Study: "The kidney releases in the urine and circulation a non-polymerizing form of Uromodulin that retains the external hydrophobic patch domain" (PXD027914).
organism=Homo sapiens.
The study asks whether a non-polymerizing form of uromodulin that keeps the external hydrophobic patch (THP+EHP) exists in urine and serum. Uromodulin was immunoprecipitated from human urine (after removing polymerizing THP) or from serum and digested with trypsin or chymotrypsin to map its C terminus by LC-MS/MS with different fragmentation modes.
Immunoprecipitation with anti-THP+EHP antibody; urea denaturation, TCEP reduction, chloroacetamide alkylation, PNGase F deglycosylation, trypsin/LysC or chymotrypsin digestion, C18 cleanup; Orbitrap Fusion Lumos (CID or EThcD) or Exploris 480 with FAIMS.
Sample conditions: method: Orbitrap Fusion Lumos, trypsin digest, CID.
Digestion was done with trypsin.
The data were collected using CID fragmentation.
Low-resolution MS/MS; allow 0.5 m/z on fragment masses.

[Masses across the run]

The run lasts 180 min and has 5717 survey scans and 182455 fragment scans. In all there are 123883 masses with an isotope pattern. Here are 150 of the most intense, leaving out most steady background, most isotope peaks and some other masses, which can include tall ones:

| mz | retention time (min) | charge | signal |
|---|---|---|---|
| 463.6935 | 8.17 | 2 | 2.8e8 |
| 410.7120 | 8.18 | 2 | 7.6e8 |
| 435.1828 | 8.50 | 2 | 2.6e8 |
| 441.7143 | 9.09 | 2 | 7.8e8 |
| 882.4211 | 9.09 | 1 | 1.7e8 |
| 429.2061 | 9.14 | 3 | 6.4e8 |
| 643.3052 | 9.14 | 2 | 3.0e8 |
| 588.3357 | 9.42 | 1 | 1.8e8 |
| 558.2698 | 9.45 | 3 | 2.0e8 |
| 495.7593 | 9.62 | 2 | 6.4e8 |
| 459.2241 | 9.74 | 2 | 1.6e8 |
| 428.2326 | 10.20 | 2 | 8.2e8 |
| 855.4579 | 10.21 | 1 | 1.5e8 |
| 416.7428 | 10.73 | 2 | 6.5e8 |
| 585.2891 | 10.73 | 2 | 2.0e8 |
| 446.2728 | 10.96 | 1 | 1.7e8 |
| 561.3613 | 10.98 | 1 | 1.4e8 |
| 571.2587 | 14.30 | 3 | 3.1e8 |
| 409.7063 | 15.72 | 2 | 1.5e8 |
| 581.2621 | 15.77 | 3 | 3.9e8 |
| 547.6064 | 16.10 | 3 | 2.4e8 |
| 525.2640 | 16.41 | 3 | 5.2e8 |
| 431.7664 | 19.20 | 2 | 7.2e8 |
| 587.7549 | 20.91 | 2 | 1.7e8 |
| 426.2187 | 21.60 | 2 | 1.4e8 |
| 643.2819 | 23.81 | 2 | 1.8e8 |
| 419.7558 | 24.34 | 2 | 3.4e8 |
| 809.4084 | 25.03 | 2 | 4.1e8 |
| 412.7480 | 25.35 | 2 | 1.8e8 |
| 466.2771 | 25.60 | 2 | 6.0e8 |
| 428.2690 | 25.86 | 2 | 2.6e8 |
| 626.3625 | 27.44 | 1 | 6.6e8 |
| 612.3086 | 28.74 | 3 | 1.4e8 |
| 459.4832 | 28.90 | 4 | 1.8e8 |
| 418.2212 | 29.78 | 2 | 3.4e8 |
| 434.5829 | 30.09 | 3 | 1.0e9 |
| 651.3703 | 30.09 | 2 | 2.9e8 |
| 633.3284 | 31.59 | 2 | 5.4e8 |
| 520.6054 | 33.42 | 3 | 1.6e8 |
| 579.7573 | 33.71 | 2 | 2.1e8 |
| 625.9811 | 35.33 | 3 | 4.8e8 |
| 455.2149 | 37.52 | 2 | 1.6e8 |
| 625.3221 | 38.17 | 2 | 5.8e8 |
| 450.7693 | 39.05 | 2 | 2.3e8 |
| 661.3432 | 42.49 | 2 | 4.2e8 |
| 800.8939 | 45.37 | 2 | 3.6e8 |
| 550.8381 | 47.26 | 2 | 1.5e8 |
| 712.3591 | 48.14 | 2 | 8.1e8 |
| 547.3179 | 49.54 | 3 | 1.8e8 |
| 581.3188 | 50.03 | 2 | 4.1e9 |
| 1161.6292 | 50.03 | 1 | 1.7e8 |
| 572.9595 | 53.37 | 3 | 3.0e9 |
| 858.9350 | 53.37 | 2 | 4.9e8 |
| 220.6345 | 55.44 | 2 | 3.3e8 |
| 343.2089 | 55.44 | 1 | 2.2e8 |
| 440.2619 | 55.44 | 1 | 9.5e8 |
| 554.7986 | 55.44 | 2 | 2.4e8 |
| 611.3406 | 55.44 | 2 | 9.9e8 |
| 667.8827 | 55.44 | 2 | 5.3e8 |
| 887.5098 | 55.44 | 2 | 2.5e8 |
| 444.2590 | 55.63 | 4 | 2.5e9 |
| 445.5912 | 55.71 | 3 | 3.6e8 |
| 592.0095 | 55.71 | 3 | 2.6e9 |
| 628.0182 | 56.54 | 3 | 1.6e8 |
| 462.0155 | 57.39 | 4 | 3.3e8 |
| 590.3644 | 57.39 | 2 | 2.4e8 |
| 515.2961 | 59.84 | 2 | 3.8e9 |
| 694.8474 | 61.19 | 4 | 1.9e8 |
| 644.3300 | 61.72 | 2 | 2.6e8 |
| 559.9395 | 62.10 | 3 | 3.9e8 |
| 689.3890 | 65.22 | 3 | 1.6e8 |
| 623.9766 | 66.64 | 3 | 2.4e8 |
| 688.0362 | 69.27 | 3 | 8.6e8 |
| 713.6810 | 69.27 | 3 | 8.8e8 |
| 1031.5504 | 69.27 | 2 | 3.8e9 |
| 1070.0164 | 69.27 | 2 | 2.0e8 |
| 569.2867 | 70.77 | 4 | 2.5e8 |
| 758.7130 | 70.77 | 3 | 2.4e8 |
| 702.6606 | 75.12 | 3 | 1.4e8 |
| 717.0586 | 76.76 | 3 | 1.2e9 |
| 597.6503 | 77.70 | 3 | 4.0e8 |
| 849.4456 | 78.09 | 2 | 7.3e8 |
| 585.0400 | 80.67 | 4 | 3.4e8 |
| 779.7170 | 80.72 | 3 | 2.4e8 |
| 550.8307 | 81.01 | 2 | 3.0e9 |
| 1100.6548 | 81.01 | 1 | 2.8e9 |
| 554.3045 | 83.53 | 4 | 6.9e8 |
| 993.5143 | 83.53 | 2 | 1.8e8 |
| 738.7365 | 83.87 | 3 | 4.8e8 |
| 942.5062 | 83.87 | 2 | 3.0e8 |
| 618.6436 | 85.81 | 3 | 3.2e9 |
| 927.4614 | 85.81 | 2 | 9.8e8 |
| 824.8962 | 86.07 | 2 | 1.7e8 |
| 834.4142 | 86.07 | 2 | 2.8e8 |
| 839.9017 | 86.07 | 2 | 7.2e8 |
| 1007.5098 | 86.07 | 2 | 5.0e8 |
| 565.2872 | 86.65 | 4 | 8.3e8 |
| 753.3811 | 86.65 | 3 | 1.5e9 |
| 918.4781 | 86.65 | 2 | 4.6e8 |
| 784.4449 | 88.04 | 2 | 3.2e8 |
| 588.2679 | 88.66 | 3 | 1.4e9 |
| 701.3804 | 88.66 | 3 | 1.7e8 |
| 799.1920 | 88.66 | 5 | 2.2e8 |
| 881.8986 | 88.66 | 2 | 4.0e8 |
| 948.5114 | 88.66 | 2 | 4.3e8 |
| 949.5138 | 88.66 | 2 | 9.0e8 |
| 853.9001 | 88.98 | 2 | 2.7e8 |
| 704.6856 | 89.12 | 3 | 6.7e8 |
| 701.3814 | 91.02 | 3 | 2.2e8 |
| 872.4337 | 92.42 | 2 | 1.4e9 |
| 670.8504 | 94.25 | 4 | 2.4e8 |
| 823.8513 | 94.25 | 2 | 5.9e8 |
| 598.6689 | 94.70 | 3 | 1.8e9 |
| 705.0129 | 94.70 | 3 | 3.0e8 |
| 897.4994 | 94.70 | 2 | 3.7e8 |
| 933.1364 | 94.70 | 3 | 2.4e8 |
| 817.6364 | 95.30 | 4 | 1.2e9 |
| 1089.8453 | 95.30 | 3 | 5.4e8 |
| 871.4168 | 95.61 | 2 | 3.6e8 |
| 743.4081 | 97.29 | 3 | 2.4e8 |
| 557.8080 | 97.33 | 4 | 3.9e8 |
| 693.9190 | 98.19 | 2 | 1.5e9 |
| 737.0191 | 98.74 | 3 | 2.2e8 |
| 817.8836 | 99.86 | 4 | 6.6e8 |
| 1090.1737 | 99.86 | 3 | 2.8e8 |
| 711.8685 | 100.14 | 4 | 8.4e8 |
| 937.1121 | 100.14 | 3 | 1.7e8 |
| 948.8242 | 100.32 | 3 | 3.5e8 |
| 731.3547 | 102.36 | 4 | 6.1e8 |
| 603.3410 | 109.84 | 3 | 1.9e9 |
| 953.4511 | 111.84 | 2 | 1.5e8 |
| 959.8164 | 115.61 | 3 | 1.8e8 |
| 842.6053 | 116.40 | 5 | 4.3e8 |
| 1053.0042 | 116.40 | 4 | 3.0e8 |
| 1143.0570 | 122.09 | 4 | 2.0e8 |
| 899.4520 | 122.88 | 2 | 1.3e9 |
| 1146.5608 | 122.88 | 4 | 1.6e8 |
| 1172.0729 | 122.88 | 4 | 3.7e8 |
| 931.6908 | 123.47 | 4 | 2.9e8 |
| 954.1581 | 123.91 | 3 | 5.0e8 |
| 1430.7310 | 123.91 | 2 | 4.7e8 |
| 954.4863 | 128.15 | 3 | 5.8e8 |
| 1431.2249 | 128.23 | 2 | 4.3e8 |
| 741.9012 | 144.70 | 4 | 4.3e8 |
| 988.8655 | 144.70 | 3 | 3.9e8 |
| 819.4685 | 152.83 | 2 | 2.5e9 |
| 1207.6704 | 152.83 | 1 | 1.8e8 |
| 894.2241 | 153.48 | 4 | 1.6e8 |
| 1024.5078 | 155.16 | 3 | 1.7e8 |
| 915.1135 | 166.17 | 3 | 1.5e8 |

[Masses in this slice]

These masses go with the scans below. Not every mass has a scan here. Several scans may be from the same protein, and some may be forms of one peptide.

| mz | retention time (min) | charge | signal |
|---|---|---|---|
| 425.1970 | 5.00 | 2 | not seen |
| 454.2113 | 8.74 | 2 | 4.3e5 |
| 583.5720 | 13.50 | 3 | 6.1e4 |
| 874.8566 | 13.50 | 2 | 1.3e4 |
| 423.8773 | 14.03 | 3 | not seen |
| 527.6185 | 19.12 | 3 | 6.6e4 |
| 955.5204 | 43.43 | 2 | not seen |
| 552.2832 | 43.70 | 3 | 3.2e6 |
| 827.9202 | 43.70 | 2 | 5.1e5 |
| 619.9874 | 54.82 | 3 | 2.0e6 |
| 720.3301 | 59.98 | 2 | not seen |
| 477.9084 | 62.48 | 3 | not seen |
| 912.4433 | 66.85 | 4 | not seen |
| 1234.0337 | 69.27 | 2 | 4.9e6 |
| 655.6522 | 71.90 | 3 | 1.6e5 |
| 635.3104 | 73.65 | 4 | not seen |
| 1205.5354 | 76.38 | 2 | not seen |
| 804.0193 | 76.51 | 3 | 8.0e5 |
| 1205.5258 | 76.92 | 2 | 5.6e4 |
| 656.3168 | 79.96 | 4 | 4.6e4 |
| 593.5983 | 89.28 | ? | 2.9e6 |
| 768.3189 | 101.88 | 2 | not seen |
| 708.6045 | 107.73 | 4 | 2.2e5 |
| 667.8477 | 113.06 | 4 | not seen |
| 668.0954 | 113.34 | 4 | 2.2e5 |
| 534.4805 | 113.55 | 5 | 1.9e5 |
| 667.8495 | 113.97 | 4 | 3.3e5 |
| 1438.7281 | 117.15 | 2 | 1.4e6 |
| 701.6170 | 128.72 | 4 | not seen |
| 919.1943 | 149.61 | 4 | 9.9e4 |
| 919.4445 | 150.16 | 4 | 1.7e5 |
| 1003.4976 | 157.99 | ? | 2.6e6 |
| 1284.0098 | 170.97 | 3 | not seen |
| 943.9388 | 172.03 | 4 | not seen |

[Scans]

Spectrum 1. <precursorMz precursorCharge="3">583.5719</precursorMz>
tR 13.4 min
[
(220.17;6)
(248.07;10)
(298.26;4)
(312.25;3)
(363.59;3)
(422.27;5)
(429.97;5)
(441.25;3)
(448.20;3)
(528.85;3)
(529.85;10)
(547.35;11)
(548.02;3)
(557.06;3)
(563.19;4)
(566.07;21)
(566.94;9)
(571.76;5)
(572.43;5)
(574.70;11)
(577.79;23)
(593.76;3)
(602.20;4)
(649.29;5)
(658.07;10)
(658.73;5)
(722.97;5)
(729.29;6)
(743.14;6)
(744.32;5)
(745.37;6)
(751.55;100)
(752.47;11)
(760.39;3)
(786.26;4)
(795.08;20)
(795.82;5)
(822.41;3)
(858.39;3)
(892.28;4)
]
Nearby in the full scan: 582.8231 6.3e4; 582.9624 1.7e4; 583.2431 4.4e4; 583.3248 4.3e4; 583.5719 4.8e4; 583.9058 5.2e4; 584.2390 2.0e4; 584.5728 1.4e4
Matches:
  C[+57.0215]SGEEQSLEQC[+57.0215]Q[+0.9840]HR [0.90]
  C[+57.0215]SGEEQSLEQ[+0.9840]C[+57.0215]QHR [0.10]
Explained peaks for the leading candidate: 312.25 -> y2, 441.25 -> y3, 729.29 -> y5, 858.39 -> y6, 529.85 -> y8²⁺, 593.76 -> y9²⁺, 658.07 -> y10²⁺, 722.97 -> y11²⁺, 751.55 -> y12²⁺, 795.08 -> y13²⁺, 248.07 -> b2, 563.19 -> b5, 574.70 -> b10²⁺, 566.07 -> b10-H2O²⁺, 220.17 -> a2, 577.79 -> prec-H2O³⁺

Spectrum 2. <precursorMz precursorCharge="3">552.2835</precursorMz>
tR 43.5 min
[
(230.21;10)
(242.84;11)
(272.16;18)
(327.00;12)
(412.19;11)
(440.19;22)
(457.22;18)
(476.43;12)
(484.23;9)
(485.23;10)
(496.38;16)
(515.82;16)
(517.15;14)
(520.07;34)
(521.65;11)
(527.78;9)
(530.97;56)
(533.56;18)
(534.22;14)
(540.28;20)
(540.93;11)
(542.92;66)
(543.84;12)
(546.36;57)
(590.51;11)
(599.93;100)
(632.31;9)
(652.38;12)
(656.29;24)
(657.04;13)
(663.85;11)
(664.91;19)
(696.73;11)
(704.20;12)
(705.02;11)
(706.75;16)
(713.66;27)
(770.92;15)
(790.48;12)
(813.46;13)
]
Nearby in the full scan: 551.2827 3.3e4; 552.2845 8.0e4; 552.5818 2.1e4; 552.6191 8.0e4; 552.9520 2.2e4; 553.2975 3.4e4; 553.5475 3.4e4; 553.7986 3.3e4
Matches:
  GGDNLC[+57.0215]SGRLEVLHK [0.99]
Explained peaks: 496.38 -> y4, 476.43 -> y8²⁺, 520.07 -> y9²⁺, 599.93 -> y10²⁺, 656.29 -> y11²⁺, 713.66 -> y12²⁺, 770.92 -> y13²⁺, 533.56 -> y14³⁺, 230.21 -> b3, 457.22 -> b5, 704.20 -> b7, 515.82 -> b10²⁺, 327.00 -> b4-NH3, 440.19 -> b5-NH3, 546.36 -> prec-H2O³⁺

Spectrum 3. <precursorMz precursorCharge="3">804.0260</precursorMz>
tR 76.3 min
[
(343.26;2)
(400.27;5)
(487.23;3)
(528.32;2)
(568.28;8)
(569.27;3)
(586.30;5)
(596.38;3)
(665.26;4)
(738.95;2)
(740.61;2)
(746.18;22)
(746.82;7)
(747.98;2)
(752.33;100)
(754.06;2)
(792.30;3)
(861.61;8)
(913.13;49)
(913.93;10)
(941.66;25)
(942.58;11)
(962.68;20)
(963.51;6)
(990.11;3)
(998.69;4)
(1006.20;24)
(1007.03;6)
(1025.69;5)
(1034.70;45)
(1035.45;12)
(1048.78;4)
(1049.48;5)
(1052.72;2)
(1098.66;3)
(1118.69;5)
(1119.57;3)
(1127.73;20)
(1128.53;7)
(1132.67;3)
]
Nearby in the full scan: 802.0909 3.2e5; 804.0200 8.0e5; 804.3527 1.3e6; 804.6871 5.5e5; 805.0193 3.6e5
Matches:
  VWGSVC[+57.0215]DDNWGEKEDQVVC[+57.0215]K [0.70]
Explained peaks: 596.38 -> y10²⁺, 746.18 -> y12²⁺, 861.61 -> y14²⁺, 941.66 -> y15²⁺, 1034.70 -> y17²⁺, 343.26 -> b3, 1052.72 -> b18²⁺, 1132.67 -> b19²⁺, 487.23 -> y4-H2O

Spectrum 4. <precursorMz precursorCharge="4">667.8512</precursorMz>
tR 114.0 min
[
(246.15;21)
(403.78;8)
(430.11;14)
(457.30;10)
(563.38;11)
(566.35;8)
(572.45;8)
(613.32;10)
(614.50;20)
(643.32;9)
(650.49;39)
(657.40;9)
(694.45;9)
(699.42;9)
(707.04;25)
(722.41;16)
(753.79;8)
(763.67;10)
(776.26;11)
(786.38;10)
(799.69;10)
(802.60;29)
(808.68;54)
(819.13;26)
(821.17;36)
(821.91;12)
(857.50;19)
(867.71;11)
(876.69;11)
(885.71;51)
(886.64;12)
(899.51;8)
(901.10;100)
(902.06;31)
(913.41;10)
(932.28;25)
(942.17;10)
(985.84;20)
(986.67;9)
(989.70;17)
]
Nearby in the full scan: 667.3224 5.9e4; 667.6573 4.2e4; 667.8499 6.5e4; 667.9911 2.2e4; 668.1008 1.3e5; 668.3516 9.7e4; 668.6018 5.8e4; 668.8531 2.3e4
Matches:
  VDKDLQSLEDILHQVEN[+0.9840]KTSEVK [0.60]
  VDKDLQSLEDILHQ[+0.9840]VENKTSEVK [0.35]
Explained peaks for the leading candidate: 246.15 -> y2, 563.38 -> y5, 403.78 -> y7²⁺, 650.49 -> y11²⁺, 707.04 -> y12²⁺, 763.67 -> y13²⁺, 821.17 -> y14²⁺, 885.71 -> y15²⁺, 942.17 -> y16²⁺, 985.84 -> y17²⁺, 776.26 -> y20³⁺, 699.42 -> b6, 786.38 -> b7, 899.51 -> b8, 572.45 -> b10²⁺, 753.79 -> b13²⁺, 867.71 -> b15²⁺, 932.28 -> b16²⁺, 989.70 -> b17²⁺, 808.68 -> b21³⁺

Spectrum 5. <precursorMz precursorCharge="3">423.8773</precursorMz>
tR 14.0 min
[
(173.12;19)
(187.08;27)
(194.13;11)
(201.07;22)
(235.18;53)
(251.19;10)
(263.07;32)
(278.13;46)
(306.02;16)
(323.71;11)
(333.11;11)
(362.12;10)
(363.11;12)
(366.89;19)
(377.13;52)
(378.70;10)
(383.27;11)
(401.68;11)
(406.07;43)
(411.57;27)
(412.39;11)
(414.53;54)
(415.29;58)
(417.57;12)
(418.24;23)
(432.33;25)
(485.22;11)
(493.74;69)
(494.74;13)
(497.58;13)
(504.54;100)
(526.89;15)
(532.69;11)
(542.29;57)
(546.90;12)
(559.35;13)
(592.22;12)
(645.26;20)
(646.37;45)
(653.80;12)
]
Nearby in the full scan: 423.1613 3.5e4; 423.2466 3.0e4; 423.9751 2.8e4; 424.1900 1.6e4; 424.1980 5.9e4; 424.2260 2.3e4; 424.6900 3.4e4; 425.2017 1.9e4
Matches: unidentified

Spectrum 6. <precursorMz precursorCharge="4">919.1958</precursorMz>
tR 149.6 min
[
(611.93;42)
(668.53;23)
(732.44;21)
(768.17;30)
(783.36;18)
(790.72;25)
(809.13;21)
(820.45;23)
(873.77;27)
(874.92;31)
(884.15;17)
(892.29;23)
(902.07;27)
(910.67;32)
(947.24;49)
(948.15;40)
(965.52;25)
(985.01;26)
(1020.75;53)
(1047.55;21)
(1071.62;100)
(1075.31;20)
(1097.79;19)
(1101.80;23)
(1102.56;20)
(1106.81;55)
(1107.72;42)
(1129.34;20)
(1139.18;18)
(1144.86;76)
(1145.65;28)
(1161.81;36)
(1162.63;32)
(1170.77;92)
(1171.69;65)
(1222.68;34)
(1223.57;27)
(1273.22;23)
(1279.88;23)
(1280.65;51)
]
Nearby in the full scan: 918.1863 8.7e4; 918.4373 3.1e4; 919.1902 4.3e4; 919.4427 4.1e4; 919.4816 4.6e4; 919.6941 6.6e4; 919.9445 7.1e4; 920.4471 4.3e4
Matches: unassigned

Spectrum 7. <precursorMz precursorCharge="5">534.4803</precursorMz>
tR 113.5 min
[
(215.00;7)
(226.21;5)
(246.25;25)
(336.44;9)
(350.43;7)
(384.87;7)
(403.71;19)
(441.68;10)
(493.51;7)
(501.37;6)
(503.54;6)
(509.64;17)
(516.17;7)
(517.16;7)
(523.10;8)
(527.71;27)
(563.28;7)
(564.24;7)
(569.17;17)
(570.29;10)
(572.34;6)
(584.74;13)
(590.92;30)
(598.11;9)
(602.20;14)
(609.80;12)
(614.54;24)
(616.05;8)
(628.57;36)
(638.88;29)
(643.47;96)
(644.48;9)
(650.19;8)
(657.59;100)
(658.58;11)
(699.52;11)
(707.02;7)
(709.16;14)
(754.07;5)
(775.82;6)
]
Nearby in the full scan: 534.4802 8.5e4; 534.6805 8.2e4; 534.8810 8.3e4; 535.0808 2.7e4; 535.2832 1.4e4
Matches:
  VDKDLQSLEDILHQVEN[+0.9840]KTSEVK [0.55]
  VDKDLQSLEDILHQ[+0.9840]VENKTSEVK [0.25]
  VDKDLQSLEDILHQVENKTSEVK picked at isotope +1 [0.10]
Explained peaks for the leading candidate: 246.25 -> y2, 563.28 -> y5, 403.71 -> y7²⁺, 650.19 -> y11²⁺, 707.02 -> y12²⁺, 509.64 -> y13³⁺, 590.92 -> y15³⁺, 657.59 -> y17³⁺, 215.00 -> b2, 699.52 -> b6, 350.43 -> b6²⁺, 572.34 -> b10²⁺, 754.07 -> b13²⁺, 628.57 -> y16³⁺ or b11²⁺

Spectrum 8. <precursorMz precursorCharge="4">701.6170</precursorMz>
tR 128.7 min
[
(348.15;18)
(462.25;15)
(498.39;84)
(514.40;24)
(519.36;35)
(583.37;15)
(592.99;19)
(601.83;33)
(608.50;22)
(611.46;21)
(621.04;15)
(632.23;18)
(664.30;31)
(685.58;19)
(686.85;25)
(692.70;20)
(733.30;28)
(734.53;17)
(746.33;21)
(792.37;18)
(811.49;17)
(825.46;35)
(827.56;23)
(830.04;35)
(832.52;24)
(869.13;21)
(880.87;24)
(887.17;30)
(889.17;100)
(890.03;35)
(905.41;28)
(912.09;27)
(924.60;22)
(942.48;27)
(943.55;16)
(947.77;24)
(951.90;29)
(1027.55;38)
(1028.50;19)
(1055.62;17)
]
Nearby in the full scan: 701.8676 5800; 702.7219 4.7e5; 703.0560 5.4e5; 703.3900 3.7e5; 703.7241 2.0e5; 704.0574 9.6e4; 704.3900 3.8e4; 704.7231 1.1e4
Matches:
  TTPPSVYPLAPGSAAQTNSMVTLGCLVK [0.90]
Explained peaks: 462.25 -> y4, 519.36 -> y5, 832.52 -> y8, 889.17 -> y18²⁺, 924.60 -> y19²⁺, 583.37 -> b6, 746.33 -> b7, 1027.55 -> b10, 825.46 -> b8-H2O, 811.49 -> b17-H2O²⁺, 912.09 -> b19-H2O²⁺, 733.30 -> y7 or y14²⁺, 1028.50 -> b10 iso1

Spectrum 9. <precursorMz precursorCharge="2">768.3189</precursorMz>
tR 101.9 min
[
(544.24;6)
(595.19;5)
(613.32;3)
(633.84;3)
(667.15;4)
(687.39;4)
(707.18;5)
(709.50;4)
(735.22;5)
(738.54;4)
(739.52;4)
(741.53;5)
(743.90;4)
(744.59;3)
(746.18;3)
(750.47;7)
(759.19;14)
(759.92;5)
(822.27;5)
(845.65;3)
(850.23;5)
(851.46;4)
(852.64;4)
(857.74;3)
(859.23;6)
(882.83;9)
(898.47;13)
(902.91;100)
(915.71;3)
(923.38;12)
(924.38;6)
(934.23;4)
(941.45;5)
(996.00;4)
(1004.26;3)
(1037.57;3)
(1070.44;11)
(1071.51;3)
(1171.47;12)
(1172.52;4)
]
Matches:
  GSGYTFTDYAMHW [0.99]
Explained peaks: 544.24 -> y4, 707.18 -> y5, 822.27 -> y6, 923.38 -> y7, 1070.44 -> y8, 1171.47 -> y9, 613.32 -> b6, 595.19 -> b6-H2O, 759.19 -> prec-H2O²⁺, 924.38 -> y7 iso1, 1071.51 -> y8 iso1, 1172.52 -> y9 iso1

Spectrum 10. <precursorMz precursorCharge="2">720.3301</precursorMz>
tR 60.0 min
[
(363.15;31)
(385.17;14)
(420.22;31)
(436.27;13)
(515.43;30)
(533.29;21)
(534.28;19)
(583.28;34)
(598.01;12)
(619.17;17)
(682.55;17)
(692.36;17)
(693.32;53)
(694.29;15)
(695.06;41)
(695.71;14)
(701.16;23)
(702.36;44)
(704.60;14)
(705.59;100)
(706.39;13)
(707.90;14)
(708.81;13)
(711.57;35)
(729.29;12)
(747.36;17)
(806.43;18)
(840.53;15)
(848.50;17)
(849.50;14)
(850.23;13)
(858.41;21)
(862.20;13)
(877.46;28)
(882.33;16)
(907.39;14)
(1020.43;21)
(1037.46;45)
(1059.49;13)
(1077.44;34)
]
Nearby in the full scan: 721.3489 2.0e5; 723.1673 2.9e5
Matches:
  N[+0.9840]SSLC[+57.0215]ALC[+57.0215]IGSEK [0.98]
Explained peaks: 363.15 -> y3, 420.22 -> y4, 533.29 -> y5, 693.32 -> y6, 806.43 -> y7, 877.46 -> y8, 1037.46 -> y9, 747.36 -> b7, 907.39 -> b8, 1020.43 -> b9, 1077.44 -> b10, 385.17 -> b4-H2O, 729.29 -> b7-H2O, 1059.49 -> b10-H2O, 711.57 -> prec-H2O²⁺, 694.29 -> y6 iso1

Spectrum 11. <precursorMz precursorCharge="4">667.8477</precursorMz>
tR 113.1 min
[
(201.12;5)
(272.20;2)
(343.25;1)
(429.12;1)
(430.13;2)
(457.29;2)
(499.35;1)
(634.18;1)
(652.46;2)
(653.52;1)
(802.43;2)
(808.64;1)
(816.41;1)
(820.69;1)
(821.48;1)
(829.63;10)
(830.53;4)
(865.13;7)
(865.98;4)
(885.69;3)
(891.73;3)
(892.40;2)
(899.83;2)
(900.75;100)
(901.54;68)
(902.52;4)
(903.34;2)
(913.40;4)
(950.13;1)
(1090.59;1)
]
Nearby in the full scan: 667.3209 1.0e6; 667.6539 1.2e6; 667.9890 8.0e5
Matches:
  VDKDLQSLEDILHQVEN[+0.9840]KTSEVK [0.20]
  VDKDLQSLEDILHQ[+0.9840]VENKTSEVK [0.15]
Explained peaks for the leading candidate: 885.69 -> y15²⁺, 430.13 -> a4

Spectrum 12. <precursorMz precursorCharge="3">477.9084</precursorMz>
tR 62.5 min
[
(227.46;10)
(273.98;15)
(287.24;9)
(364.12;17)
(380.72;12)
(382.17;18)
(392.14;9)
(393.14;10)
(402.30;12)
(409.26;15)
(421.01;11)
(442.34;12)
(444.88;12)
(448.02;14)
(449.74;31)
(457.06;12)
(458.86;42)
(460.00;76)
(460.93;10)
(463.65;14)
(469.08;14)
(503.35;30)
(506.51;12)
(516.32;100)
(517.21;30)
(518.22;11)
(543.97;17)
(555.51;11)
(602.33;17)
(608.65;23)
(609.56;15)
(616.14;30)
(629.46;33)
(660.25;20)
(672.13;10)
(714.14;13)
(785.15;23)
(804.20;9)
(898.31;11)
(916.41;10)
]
Matches: no peptide assigned

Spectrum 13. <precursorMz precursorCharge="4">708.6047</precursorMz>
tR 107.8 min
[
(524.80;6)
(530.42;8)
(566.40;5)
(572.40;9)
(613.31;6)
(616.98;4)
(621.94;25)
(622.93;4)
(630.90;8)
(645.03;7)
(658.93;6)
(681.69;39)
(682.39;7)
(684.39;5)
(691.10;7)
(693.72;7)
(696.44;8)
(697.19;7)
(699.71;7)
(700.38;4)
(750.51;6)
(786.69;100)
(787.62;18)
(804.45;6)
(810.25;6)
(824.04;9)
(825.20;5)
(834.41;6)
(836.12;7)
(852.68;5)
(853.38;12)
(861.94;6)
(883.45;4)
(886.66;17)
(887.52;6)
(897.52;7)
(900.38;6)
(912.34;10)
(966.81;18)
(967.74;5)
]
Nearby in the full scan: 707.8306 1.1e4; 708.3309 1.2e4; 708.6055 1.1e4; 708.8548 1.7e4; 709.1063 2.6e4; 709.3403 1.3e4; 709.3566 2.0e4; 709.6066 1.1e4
Matches: unidentified

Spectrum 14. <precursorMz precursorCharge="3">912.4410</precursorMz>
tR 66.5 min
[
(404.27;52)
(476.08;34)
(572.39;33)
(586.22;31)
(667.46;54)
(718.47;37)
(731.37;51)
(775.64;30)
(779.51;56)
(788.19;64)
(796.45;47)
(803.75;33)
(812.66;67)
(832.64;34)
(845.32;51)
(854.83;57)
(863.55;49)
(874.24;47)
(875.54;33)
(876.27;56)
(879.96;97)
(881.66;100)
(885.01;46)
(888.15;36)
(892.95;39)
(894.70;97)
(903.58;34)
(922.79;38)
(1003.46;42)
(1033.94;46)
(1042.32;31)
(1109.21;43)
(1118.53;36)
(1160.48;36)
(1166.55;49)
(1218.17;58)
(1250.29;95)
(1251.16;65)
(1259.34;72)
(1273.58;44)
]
Matches:
  GDVAFVKDQTVIQNTDGNNNEAWAK picked at isotope +1 [0.75]
  GDVAFVKDQTVIQ[+0.9840]NTDGNNNEAWAK [0.05]
  GDVAFVKDQTVIQN[+0.9840]TDGNNNEAWAK [0.05]
Explained peaks for the leading candidate: 404.27 -> y3, 718.47 -> y6, 1003.46 -> y9, 1118.53 -> y10, 667.46 -> y12²⁺, 731.37 -> y13²⁺, 788.19 -> y14²⁺, 888.15 -> y16²⁺, 1160.48 -> b11, 1273.58 -> b12, 1259.34 -> b23²⁺, 832.64 -> y7 or b8

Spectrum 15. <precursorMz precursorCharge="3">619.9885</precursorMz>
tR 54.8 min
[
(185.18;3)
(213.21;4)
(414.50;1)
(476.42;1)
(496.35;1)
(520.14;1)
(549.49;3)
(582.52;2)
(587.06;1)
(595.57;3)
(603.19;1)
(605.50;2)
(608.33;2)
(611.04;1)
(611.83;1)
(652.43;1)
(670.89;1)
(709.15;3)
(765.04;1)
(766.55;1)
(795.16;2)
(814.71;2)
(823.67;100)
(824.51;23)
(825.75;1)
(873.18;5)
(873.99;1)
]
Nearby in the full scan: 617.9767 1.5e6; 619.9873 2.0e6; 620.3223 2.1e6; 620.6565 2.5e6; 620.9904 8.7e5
Matches:
  LVGGDNLC[+47.9847]SGRLEVLHK [0.85]
Explained peaks: 595.57 -> y10²⁺, 709.15 -> y12²⁺, 795.16 -> y14²⁺, 823.67 -> y15²⁺, 549.49 -> y15³⁺, 873.18 -> y16²⁺, 582.52 -> y16³⁺, 213.21 -> b2, 185.18 -> a2

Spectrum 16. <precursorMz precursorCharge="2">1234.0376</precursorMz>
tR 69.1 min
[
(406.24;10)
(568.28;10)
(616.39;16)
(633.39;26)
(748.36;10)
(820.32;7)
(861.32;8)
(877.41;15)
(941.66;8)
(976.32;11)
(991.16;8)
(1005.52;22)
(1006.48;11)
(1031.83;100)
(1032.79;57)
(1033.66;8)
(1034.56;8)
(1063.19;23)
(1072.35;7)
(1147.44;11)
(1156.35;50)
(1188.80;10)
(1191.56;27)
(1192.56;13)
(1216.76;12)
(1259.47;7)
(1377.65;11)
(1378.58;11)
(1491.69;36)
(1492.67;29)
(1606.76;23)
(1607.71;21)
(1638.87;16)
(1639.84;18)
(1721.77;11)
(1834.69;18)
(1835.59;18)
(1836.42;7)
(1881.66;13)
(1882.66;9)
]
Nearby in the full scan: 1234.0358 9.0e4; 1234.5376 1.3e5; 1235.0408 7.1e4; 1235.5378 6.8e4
Matches:
  GVWGSVC[+57.0215]DDNWGEKEDQVVC[+57.0215]K [0.99]
Explained peaks: 406.24 -> y3, 633.39 -> y5, 748.36 -> y6, 877.41 -> y7, 1005.52 -> y8, 1191.56 -> y10, 1377.65 -> y11, 1491.69 -> y12, 1606.76 -> y13, 1721.77 -> y14, 1881.66 -> y15, 941.66 -> y15²⁺, 991.16 -> y16²⁺, 1063.19 -> y18²⁺, 1156.35 -> y19²⁺, 861.32 -> b8, 976.32 -> b9, 1834.69 -> b16, 1031.83 -> b18²⁺, 616.39 -> y5-NH3, 568.28 -> b6-H2O, 1072.35 -> b10-H2O, 1259.47 -> b11-NH3, 1006.48 -> y8 iso1, 1192.56 -> y10 iso1, 1378.58 -> y11 iso1, 1492.67 -> y12 iso1, 1607.71 -> y13 iso1, 1835.59 -> b16 iso1, 1882.66 -> y15 iso1

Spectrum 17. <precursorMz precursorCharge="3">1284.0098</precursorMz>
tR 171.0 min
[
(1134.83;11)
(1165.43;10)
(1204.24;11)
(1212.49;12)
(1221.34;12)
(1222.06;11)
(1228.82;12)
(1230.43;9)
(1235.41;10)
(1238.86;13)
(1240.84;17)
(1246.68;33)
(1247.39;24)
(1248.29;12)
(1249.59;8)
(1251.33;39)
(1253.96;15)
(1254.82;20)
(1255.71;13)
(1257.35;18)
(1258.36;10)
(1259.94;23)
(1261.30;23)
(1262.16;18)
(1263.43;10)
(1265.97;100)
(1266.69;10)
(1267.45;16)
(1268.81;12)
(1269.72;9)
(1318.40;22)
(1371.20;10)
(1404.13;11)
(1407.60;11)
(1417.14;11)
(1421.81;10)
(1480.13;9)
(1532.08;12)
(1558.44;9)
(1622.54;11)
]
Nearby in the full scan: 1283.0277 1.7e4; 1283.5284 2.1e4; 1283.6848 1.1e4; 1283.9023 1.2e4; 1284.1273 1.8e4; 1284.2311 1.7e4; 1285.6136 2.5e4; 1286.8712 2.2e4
Matches: no peptide assigned

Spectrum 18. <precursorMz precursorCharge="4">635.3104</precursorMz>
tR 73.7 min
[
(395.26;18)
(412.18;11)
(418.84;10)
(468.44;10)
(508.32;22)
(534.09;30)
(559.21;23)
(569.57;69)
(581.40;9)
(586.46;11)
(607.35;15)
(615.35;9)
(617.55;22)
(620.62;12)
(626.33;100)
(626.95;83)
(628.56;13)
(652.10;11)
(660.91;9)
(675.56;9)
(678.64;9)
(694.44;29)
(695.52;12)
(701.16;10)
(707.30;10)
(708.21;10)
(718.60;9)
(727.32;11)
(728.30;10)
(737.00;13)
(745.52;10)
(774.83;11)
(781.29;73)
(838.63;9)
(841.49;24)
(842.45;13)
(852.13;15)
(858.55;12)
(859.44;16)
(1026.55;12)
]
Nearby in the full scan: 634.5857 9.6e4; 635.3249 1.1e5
Matches:
  KSVDDYQEC[+57.0215]YLAMVPSHAVVAR [0.90]
Explained peaks: 468.44 -> y9²⁺, 534.09 -> y10²⁺, 569.57 -> y11²⁺, 626.33 -> y12²⁺, 707.30 -> y13²⁺, 701.16 -> b11²⁺, 737.00 -> b12²⁺, 675.56 -> b17³⁺, 418.84 -> b7²⁺ or y8²⁺, 852.13 -> y15²⁺ or b14²⁺

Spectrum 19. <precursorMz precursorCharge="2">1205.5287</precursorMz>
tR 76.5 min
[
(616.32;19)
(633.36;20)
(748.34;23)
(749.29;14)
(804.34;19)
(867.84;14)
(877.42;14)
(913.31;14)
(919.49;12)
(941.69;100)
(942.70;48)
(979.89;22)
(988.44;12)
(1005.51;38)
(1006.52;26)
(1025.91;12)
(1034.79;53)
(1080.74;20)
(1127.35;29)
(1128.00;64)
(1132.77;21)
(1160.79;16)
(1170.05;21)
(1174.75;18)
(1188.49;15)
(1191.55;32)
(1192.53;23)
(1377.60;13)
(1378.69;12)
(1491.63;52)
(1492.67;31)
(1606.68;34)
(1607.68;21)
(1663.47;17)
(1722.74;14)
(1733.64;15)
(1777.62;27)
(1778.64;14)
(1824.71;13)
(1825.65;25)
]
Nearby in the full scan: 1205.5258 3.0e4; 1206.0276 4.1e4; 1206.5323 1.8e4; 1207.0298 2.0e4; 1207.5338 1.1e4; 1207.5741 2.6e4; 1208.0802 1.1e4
Compared with scan 16, the neutral mass is about 57.02 Da lighter. The peaks in common include that scan's y6, y7, y8, y10, y11, y12, y13 and y15²⁺. Moved by the same mass, divided by the ion's charge: that scan's b8 to 804.34 (b7 here), b9 to 919.49 (b8 here), b16 to 1777.62 (b15 here), y18²⁺ to 1034.79 (y17²⁺ here).
Matches:
  VWGSVC[+57.0215]DDNWGEKEDQVVC[+57.0215]K [0.99]
Explained peaks: 633.36 -> y5, 748.34 -> y6, 877.42 -> y7, 1005.51 -> y8, 1191.55 -> y10, 1377.60 -> y11, 1491.63 -> y12, 1606.68 -> y13, 941.69 -> y15²⁺, 1034.79 -> y17²⁺, 804.34 -> b7, 919.49 -> b8, 1777.62 -> b15, 616.32 -> y5-NH3, 988.44 -> y8-NH3, 749.29 -> y6 iso1, 1006.52 -> y8 iso1, 1192.53 -> y10 iso1, 1378.69 -> y11 iso1, 1492.67 -> y12 iso1, 1607.68 -> y13 iso1, 1778.64 -> b15 iso1

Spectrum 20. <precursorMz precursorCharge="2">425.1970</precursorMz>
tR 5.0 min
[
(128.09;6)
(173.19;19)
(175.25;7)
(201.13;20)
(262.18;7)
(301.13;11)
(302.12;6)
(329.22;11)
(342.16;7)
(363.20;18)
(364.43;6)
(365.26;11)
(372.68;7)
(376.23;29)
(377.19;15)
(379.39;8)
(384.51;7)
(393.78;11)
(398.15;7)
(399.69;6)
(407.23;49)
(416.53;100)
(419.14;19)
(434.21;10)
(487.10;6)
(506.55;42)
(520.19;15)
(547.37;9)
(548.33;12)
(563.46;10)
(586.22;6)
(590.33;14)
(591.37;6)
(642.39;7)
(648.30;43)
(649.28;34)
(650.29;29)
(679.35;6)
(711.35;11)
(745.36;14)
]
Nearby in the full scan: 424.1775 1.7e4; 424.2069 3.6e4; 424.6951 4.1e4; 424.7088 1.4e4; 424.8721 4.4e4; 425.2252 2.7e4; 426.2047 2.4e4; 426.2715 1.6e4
Matches: no peptide assigned

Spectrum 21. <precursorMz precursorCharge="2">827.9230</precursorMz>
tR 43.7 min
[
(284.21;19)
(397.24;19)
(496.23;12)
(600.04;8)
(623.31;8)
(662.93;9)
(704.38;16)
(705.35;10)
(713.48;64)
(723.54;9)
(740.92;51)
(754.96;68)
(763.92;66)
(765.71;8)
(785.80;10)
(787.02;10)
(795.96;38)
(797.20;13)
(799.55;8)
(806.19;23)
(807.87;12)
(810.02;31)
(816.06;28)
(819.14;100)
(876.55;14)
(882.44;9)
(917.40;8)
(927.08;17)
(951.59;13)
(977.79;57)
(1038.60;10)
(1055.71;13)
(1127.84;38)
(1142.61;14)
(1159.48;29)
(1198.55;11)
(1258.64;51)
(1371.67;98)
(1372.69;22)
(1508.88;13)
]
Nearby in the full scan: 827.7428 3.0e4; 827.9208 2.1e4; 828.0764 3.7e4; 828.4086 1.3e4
The same neutral mass as scan 2, in a different charge state and at about the same time. Recurring here: scan 2's b7, y4, y10²⁺ and y12²⁺.
Matches:
  GGDNLC[+57.0215]SGRLEVLHK [0.99]
Explained peaks: 284.21 -> y2, 397.24 -> y3, 496.23 -> y4, 951.59 -> y8, 1038.60 -> y9, 1198.55 -> y10, 600.04 -> y10²⁺, 713.48 -> y12²⁺, 799.55 -> y14²⁺, 704.38 -> b7, 917.40 -> b9, 1159.48 -> b11, 1258.64 -> b12, 1371.67 -> b13, 1508.88 -> b14, 754.96 -> b14²⁺, 876.55 -> y7-H2O, 1142.61 -> b11-NH3, 819.14 -> prec-H2O²⁺, 705.35 -> b7 iso1, 1372.69 -> b13 iso1

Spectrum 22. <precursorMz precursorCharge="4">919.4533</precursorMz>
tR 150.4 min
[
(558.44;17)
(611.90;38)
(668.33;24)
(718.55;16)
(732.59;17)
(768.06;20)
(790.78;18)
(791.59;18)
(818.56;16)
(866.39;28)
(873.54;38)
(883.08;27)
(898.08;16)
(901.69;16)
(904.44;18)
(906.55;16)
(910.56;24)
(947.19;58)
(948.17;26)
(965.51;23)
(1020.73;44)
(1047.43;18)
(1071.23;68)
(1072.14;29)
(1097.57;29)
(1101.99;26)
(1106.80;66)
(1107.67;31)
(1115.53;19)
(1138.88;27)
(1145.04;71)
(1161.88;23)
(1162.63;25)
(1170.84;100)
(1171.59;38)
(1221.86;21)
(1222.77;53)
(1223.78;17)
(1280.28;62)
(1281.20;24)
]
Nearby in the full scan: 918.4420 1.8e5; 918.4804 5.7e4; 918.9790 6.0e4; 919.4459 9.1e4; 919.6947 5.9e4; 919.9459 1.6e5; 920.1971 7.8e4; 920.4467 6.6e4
Matches:
  NEEYN[+0.9840]KSVQEIQATFFYFTPN[+0.9840]KTEDTIFLR [0.35]
  N[+0.9840]EEYNKSVQEIQATFFYFTPN[+0.9840]KTEDTIFLR [0.25]
  NEEYNKSVQ[+0.9840]EIQATFFYFTPN[+0.9840]KTEDTIFLR [0.15]
Explained peaks for the leading candidate: 718.55 -> y12²⁺, 873.54 -> y14²⁺, 947.19 -> y15²⁺, 1020.73 -> y16²⁺, 1071.23 -> y17²⁺, 1106.80 -> y18²⁺, 1170.84 -> y19²⁺, 904.44 -> y22³⁺, 1101.99 -> y27³⁺, 1145.04 -> y28³⁺, 866.39 -> b7, 1222.77 -> b10, 611.90 -> b10²⁺, 732.59 -> b12²⁺, 768.06 -> b13²⁺, 883.08 -> b15-H2O²⁺, 668.33 -> b11²⁺ or y11²⁺, 818.56 -> b14²⁺ or y20³⁺, 965.51 -> b8 or b16²⁺, 1047.43 -> b17²⁺ or y26³⁺, 1223.78 -> b10 iso1

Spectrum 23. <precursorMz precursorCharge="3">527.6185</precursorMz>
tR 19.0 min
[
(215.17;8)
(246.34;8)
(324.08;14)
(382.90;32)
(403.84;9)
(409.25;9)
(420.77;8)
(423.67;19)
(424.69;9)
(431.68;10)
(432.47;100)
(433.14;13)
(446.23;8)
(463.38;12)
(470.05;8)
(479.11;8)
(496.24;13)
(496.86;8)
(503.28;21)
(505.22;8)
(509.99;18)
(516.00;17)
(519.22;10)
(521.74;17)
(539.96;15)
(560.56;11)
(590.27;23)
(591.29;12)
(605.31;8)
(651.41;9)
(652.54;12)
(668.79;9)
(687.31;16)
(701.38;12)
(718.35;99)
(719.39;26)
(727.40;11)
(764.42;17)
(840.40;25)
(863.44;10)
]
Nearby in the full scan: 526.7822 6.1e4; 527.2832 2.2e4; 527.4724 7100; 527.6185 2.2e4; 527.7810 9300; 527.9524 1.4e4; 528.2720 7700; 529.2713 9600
Matches:
  AHSQVQLVQSGAEVK [0.99]
Explained peaks: 246.34 -> y2, 446.23 -> y4, 503.28 -> y5, 590.27 -> y6, 718.35 -> y7, 409.25 -> y8²⁺, 687.31 -> y13²⁺, 651.41 -> b6, 764.42 -> b7, 382.90 -> b7²⁺, 863.44 -> b8, 432.47 -> b8²⁺, 496.24 -> b9²⁺, 539.96 -> b10²⁺, 668.79 -> b13²⁺, 505.22 -> b5-H2O, 521.74 -> prec-H2O³⁺, 591.29 -> y6 iso1, 719.39 -> y7 iso1

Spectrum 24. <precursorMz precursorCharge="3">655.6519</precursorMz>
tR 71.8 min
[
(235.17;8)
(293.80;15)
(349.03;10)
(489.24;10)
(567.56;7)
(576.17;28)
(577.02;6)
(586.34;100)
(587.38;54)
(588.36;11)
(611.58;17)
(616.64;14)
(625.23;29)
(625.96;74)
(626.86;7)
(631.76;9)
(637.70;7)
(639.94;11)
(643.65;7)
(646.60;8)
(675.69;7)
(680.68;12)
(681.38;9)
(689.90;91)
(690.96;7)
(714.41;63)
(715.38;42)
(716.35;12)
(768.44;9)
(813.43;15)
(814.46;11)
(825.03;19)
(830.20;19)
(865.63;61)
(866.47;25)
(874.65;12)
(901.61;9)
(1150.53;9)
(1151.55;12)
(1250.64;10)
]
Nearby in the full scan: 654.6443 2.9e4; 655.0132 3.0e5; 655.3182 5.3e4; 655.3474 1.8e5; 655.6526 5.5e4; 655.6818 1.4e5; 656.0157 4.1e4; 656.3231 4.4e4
Matches:
  STRLEEDAMESEPLAGTK picked at isotope +1 [0.80]
Explained peaks: 489.24 -> y5, 586.34 -> y6, 293.80 -> y6²⁺, 715.38 -> y7, 567.56 -> y11²⁺, 830.20 -> b15²⁺, 813.43 -> b7-H2O, 625.23 -> b11²⁺ or y12²⁺

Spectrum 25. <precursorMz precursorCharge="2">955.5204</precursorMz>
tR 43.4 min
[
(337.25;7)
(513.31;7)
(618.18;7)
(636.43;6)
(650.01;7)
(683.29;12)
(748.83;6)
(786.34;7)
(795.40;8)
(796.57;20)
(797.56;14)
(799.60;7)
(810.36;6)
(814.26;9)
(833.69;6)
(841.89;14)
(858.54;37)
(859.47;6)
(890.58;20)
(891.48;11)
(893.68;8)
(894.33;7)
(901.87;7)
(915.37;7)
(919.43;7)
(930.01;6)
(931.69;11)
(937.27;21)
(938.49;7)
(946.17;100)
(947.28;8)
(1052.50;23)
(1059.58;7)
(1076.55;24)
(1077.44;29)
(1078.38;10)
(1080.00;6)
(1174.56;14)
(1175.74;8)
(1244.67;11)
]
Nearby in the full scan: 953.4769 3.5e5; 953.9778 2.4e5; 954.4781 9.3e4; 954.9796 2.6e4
Matches:
  SRVTISVDTSKNQFSLK [0.60]
Explained peaks: 1052.50 -> y9, 858.54 -> b8, 1174.56 -> b11, 946.17 -> prec-H2O²⁺, 859.47 -> b8 iso1, 1175.74 -> b11 iso1

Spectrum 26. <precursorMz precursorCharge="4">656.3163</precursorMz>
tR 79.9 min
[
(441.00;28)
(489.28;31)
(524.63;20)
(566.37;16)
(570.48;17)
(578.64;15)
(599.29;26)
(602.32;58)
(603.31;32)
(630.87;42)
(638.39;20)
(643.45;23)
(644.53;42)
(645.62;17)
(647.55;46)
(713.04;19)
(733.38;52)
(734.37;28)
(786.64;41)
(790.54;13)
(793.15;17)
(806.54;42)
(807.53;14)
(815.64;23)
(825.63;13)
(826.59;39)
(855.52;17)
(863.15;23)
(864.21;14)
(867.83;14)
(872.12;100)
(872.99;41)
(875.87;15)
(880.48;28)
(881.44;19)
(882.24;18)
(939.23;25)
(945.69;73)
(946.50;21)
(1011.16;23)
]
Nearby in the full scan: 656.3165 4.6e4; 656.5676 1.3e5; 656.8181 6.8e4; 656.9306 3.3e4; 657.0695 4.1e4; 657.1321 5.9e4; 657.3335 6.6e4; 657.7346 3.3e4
Matches:
  HGIQYFN[+0.9840]NNTQHSSLFMLNEVK [0.40]
  HGIQYFNNN[+0.9840]TQHSSLFMLNEVK [0.15]
  HGIQYFNN[+0.9840]NTQHSSLFMLNEVK [0.15]
  HGIQYFNNNTQ[+0.9840]HSSLFMLNEVK [0.10]
Explained peaks for the leading candidate: 489.28 -> y4, 602.32 -> y5, 733.38 -> y6, 880.48 -> y7, 939.23 -> y16²⁺, 599.29 -> b5, 872.12 -> b15²⁺, 945.69 -> b16²⁺, 630.87 -> b16³⁺, 1011.16 -> b17²⁺, 806.54 -> b14-H2O²⁺, 815.64 -> b14²⁺ or y14-H2O²⁺, 734.37 -> y6 iso1

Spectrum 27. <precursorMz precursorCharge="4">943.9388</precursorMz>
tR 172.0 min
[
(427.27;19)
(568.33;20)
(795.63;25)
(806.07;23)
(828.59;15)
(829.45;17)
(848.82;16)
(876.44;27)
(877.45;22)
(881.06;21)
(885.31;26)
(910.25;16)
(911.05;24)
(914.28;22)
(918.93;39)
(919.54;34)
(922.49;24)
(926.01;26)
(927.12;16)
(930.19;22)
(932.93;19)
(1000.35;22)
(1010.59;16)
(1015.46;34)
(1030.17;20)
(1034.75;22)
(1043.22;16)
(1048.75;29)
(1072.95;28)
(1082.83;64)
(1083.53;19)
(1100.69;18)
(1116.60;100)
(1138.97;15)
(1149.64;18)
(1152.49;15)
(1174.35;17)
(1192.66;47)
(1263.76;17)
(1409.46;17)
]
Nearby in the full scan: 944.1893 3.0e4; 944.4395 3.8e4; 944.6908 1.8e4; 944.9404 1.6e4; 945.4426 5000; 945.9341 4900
Matches: not identified

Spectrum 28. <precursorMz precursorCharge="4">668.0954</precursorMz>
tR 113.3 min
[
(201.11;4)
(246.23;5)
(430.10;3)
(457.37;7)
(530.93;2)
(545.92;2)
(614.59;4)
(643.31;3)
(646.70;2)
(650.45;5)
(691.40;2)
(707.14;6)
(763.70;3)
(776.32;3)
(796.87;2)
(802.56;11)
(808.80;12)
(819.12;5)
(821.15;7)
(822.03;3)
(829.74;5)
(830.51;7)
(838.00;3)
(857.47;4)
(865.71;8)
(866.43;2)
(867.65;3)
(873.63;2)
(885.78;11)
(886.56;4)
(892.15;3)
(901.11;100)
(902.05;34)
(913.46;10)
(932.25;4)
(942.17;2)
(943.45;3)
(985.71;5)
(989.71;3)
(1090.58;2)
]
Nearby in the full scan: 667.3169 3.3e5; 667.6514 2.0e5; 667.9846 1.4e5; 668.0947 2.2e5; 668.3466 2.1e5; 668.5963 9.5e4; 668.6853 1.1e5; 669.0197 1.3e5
Matches:
  VDKDLQSLEDILHQVEN[+0.9840]KTSEVK picked at isotope +1 [0.40]
  VDKDLQ[+0.9840]SLEDILHQVEN[+0.9840]KTSEVK [0.15]
  VDKDLQSLEDILHQ[+0.9840]VENKTSEVK picked at isotope +1 [0.10]
  VDKDLQ[+0.9840]SLEDILHQ[+0.9840]VENKTSEVK [0.10]
Explained peaks for the leading candidate: 246.23 -> y2, 691.40 -> y6, 650.45 -> y11²⁺, 707.14 -> y12²⁺, 763.70 -> y13²⁺, 821.15 -> y14²⁺, 885.78 -> y15²⁺, 942.17 -> y16²⁺, 985.71 -> y17²⁺, 867.65 -> b15²⁺, 932.25 -> b16²⁺, 989.71 -> b17²⁺, 802.56 -> b21-H2O³⁺, 808.80 -> b21³⁺ or b14-H2O²⁺

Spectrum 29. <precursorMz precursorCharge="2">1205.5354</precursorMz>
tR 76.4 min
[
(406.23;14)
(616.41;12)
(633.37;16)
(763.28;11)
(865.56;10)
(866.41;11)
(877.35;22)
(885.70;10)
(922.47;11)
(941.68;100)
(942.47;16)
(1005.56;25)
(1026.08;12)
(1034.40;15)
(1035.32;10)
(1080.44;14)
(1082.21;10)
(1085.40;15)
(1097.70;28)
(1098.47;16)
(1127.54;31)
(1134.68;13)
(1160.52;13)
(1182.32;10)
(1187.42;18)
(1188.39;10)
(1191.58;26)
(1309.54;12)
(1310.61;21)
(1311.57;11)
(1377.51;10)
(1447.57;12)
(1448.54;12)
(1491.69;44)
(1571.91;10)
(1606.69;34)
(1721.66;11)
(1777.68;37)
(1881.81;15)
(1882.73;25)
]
The same precursor as scan 19 and at about the same time. Recurring here: that scan's y5, y7, y8, y10, y12, y13, y15²⁺ and y17²⁺.
Matches:
  VWGSVC[+57.0215]DDNWGEKEDQVVC[+57.0215]K [0.99]
Explained peaks: 406.23 -> y3, 633.37 -> y5, 877.35 -> y7, 1005.56 -> y8, 1134.68 -> y9, 1191.58 -> y10, 1491.69 -> y12, 1606.69 -> y13, 1721.66 -> y14, 1881.81 -> y15, 941.68 -> y15²⁺, 1034.40 -> y17²⁺, 1777.68 -> b15, 616.41 -> y5-NH3, 1377.51 -> y11 or a12

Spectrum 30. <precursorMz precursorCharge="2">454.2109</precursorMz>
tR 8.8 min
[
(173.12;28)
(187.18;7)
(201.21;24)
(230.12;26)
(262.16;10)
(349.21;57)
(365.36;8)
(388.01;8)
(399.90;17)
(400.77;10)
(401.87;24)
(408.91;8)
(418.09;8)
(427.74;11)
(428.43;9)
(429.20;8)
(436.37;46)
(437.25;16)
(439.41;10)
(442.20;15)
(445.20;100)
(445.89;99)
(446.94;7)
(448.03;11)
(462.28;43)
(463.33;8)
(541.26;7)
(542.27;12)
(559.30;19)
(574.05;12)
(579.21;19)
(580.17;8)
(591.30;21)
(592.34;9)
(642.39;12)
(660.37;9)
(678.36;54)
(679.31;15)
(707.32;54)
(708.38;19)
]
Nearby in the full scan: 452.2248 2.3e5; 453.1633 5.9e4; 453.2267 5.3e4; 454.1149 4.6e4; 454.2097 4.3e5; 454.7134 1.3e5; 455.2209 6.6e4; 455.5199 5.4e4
Matches:
  NN[+0.9840]SEISSR [0.80]
  N[+0.9840]NSEISSR [0.20]
Explained peaks for the leading candidate: 262.16 -> y2, 349.21 -> y3, 462.28 -> y4, 591.30 -> y5, 678.36 -> y6, 230.12 -> b2, 559.30 -> b5, 660.37 -> y6-H2O, 541.26 -> b5-H2O, 542.27 -> b5-NH3, 445.20 -> prec-H2O²⁺, 463.33 -> y4 iso1, 592.34 -> y5 iso1, 679.31 -> y6 iso1

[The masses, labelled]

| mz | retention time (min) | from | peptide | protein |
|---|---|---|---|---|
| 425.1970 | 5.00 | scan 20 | no label | - |
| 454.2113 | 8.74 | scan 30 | NN[+0.9840]SEISSR (site uncertain) | - |
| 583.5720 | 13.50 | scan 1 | C[+57.0215]SGEEQSLEQC[+57.0215]Q[+0.9840]HR (site uncertain) | CD5L |
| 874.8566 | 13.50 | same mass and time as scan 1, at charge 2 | C[+57.0215]SGEEQSLEQC[+57.0215]Q[+0.9840]HR (site uncertain) | CD5L |
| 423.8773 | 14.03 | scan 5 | no label | - |
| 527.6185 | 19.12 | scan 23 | AHSQVQLVQSGAEVK | IGHV1-46 (or a close relative) |
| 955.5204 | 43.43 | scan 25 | SRVTISVDTSKNQFSLK (uncertain) | IGHV4-59 (or a close relative), if the peptide is right |
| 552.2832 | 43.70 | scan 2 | GGDNLC[+57.0215]SGRLEVLHK | CD5L |
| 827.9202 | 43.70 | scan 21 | GGDNLC[+57.0215]SGRLEVLHK | CD5L |
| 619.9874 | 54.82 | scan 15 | LVGGDNLC[+47.9847]SGRLEVLHK | CD5L |
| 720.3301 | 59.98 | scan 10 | N[+0.9840]SSLC[+57.0215]ALC[+57.0215]IGSEK | TF of Bos taurus, a contaminant |
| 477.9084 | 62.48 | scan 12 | no label | - |
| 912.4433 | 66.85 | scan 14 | GDVAFVKDQTVIQNTDGNNNEAWAK picked at isotope +1 (modification uncertain) | TF of Bos taurus, a contaminant |
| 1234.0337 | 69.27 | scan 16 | GVWGSVC[+57.0215]DDNWGEKEDQVVC[+57.0215]K | CD5L |
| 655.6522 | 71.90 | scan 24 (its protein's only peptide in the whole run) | STRLEEDAMESEPLAGTK picked at isotope +1 (uncertain) | Uncharacterized protein FLJ76381 (Q8NFD4), if the peptide is right (rests on one peptide) |
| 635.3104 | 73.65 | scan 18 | KSVDDYQEC[+57.0215]YLAMVPSHAVVAR | TF of Bos taurus, a contaminant |
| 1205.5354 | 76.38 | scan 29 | VWGSVC[+57.0215]DDNWGEKEDQVVC[+57.0215]K | CD5L |
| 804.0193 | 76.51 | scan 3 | VWGSVC[+57.0215]DDNWGEKEDQVVC[+57.0215]K (uncertain) | CD5L, if the peptide is right |
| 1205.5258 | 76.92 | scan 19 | VWGSVC[+57.0215]DDNWGEKEDQVVC[+57.0215]K | CD5L |
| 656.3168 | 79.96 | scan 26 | HGIQYFN[+0.9840]NNTQHSSLFMLNEVK (site uncertain) | KNG1 |
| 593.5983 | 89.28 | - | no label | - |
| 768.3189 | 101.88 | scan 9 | GSGYTFTDYAMHW | - |
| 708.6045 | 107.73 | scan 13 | no label | - |
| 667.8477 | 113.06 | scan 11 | VDKDLQSLEDILHQVEN[+0.9840]KTSEVK (only a guess) | FGG, if the peptide is right |
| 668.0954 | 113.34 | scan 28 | VDKDLQSLEDILHQVEN[+0.9840]KTSEVK picked at isotope +1 (only a guess) | FGG, if the peptide is right |
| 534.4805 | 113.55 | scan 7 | VDKDLQSLEDILHQVEN[+0.9840]KTSEVK (modification uncertain) | FGG |
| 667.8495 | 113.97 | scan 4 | VDKDLQSLEDILHQVEN[+0.9840]KTSEVK (site uncertain) | FGG |
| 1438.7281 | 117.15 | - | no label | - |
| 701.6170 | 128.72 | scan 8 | TTPPSVYPLAPGSAAQTNSMVTLGCLVK | - |
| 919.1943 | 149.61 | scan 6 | no label | - |
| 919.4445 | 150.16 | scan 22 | NEEYN[+0.9840]KSVQEIQATFFYFTPN[+0.9840]KTEDTIFLR (only a guess) | ORM2 (or a close relative), if the peptide is right |
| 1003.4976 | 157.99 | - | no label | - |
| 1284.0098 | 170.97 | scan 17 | no label | - |
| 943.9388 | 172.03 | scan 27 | no label | - |

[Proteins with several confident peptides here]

- Scans 1, 2, 15, 16, 19, 21 and 29: 5 peptides of CD5 antigen-like (CD5L, O43866). These scans cover residues 246-283 and 315-328 of its 347 residues. Scan 3 may belong here too.
- Scans 10, 14 and 18: 3 peptides of Serotransferrin (TF, Q29443, Bos taurus), a common contaminant. These scans cover residues 256-277, 514-526 and 554-578 of its 704 residues.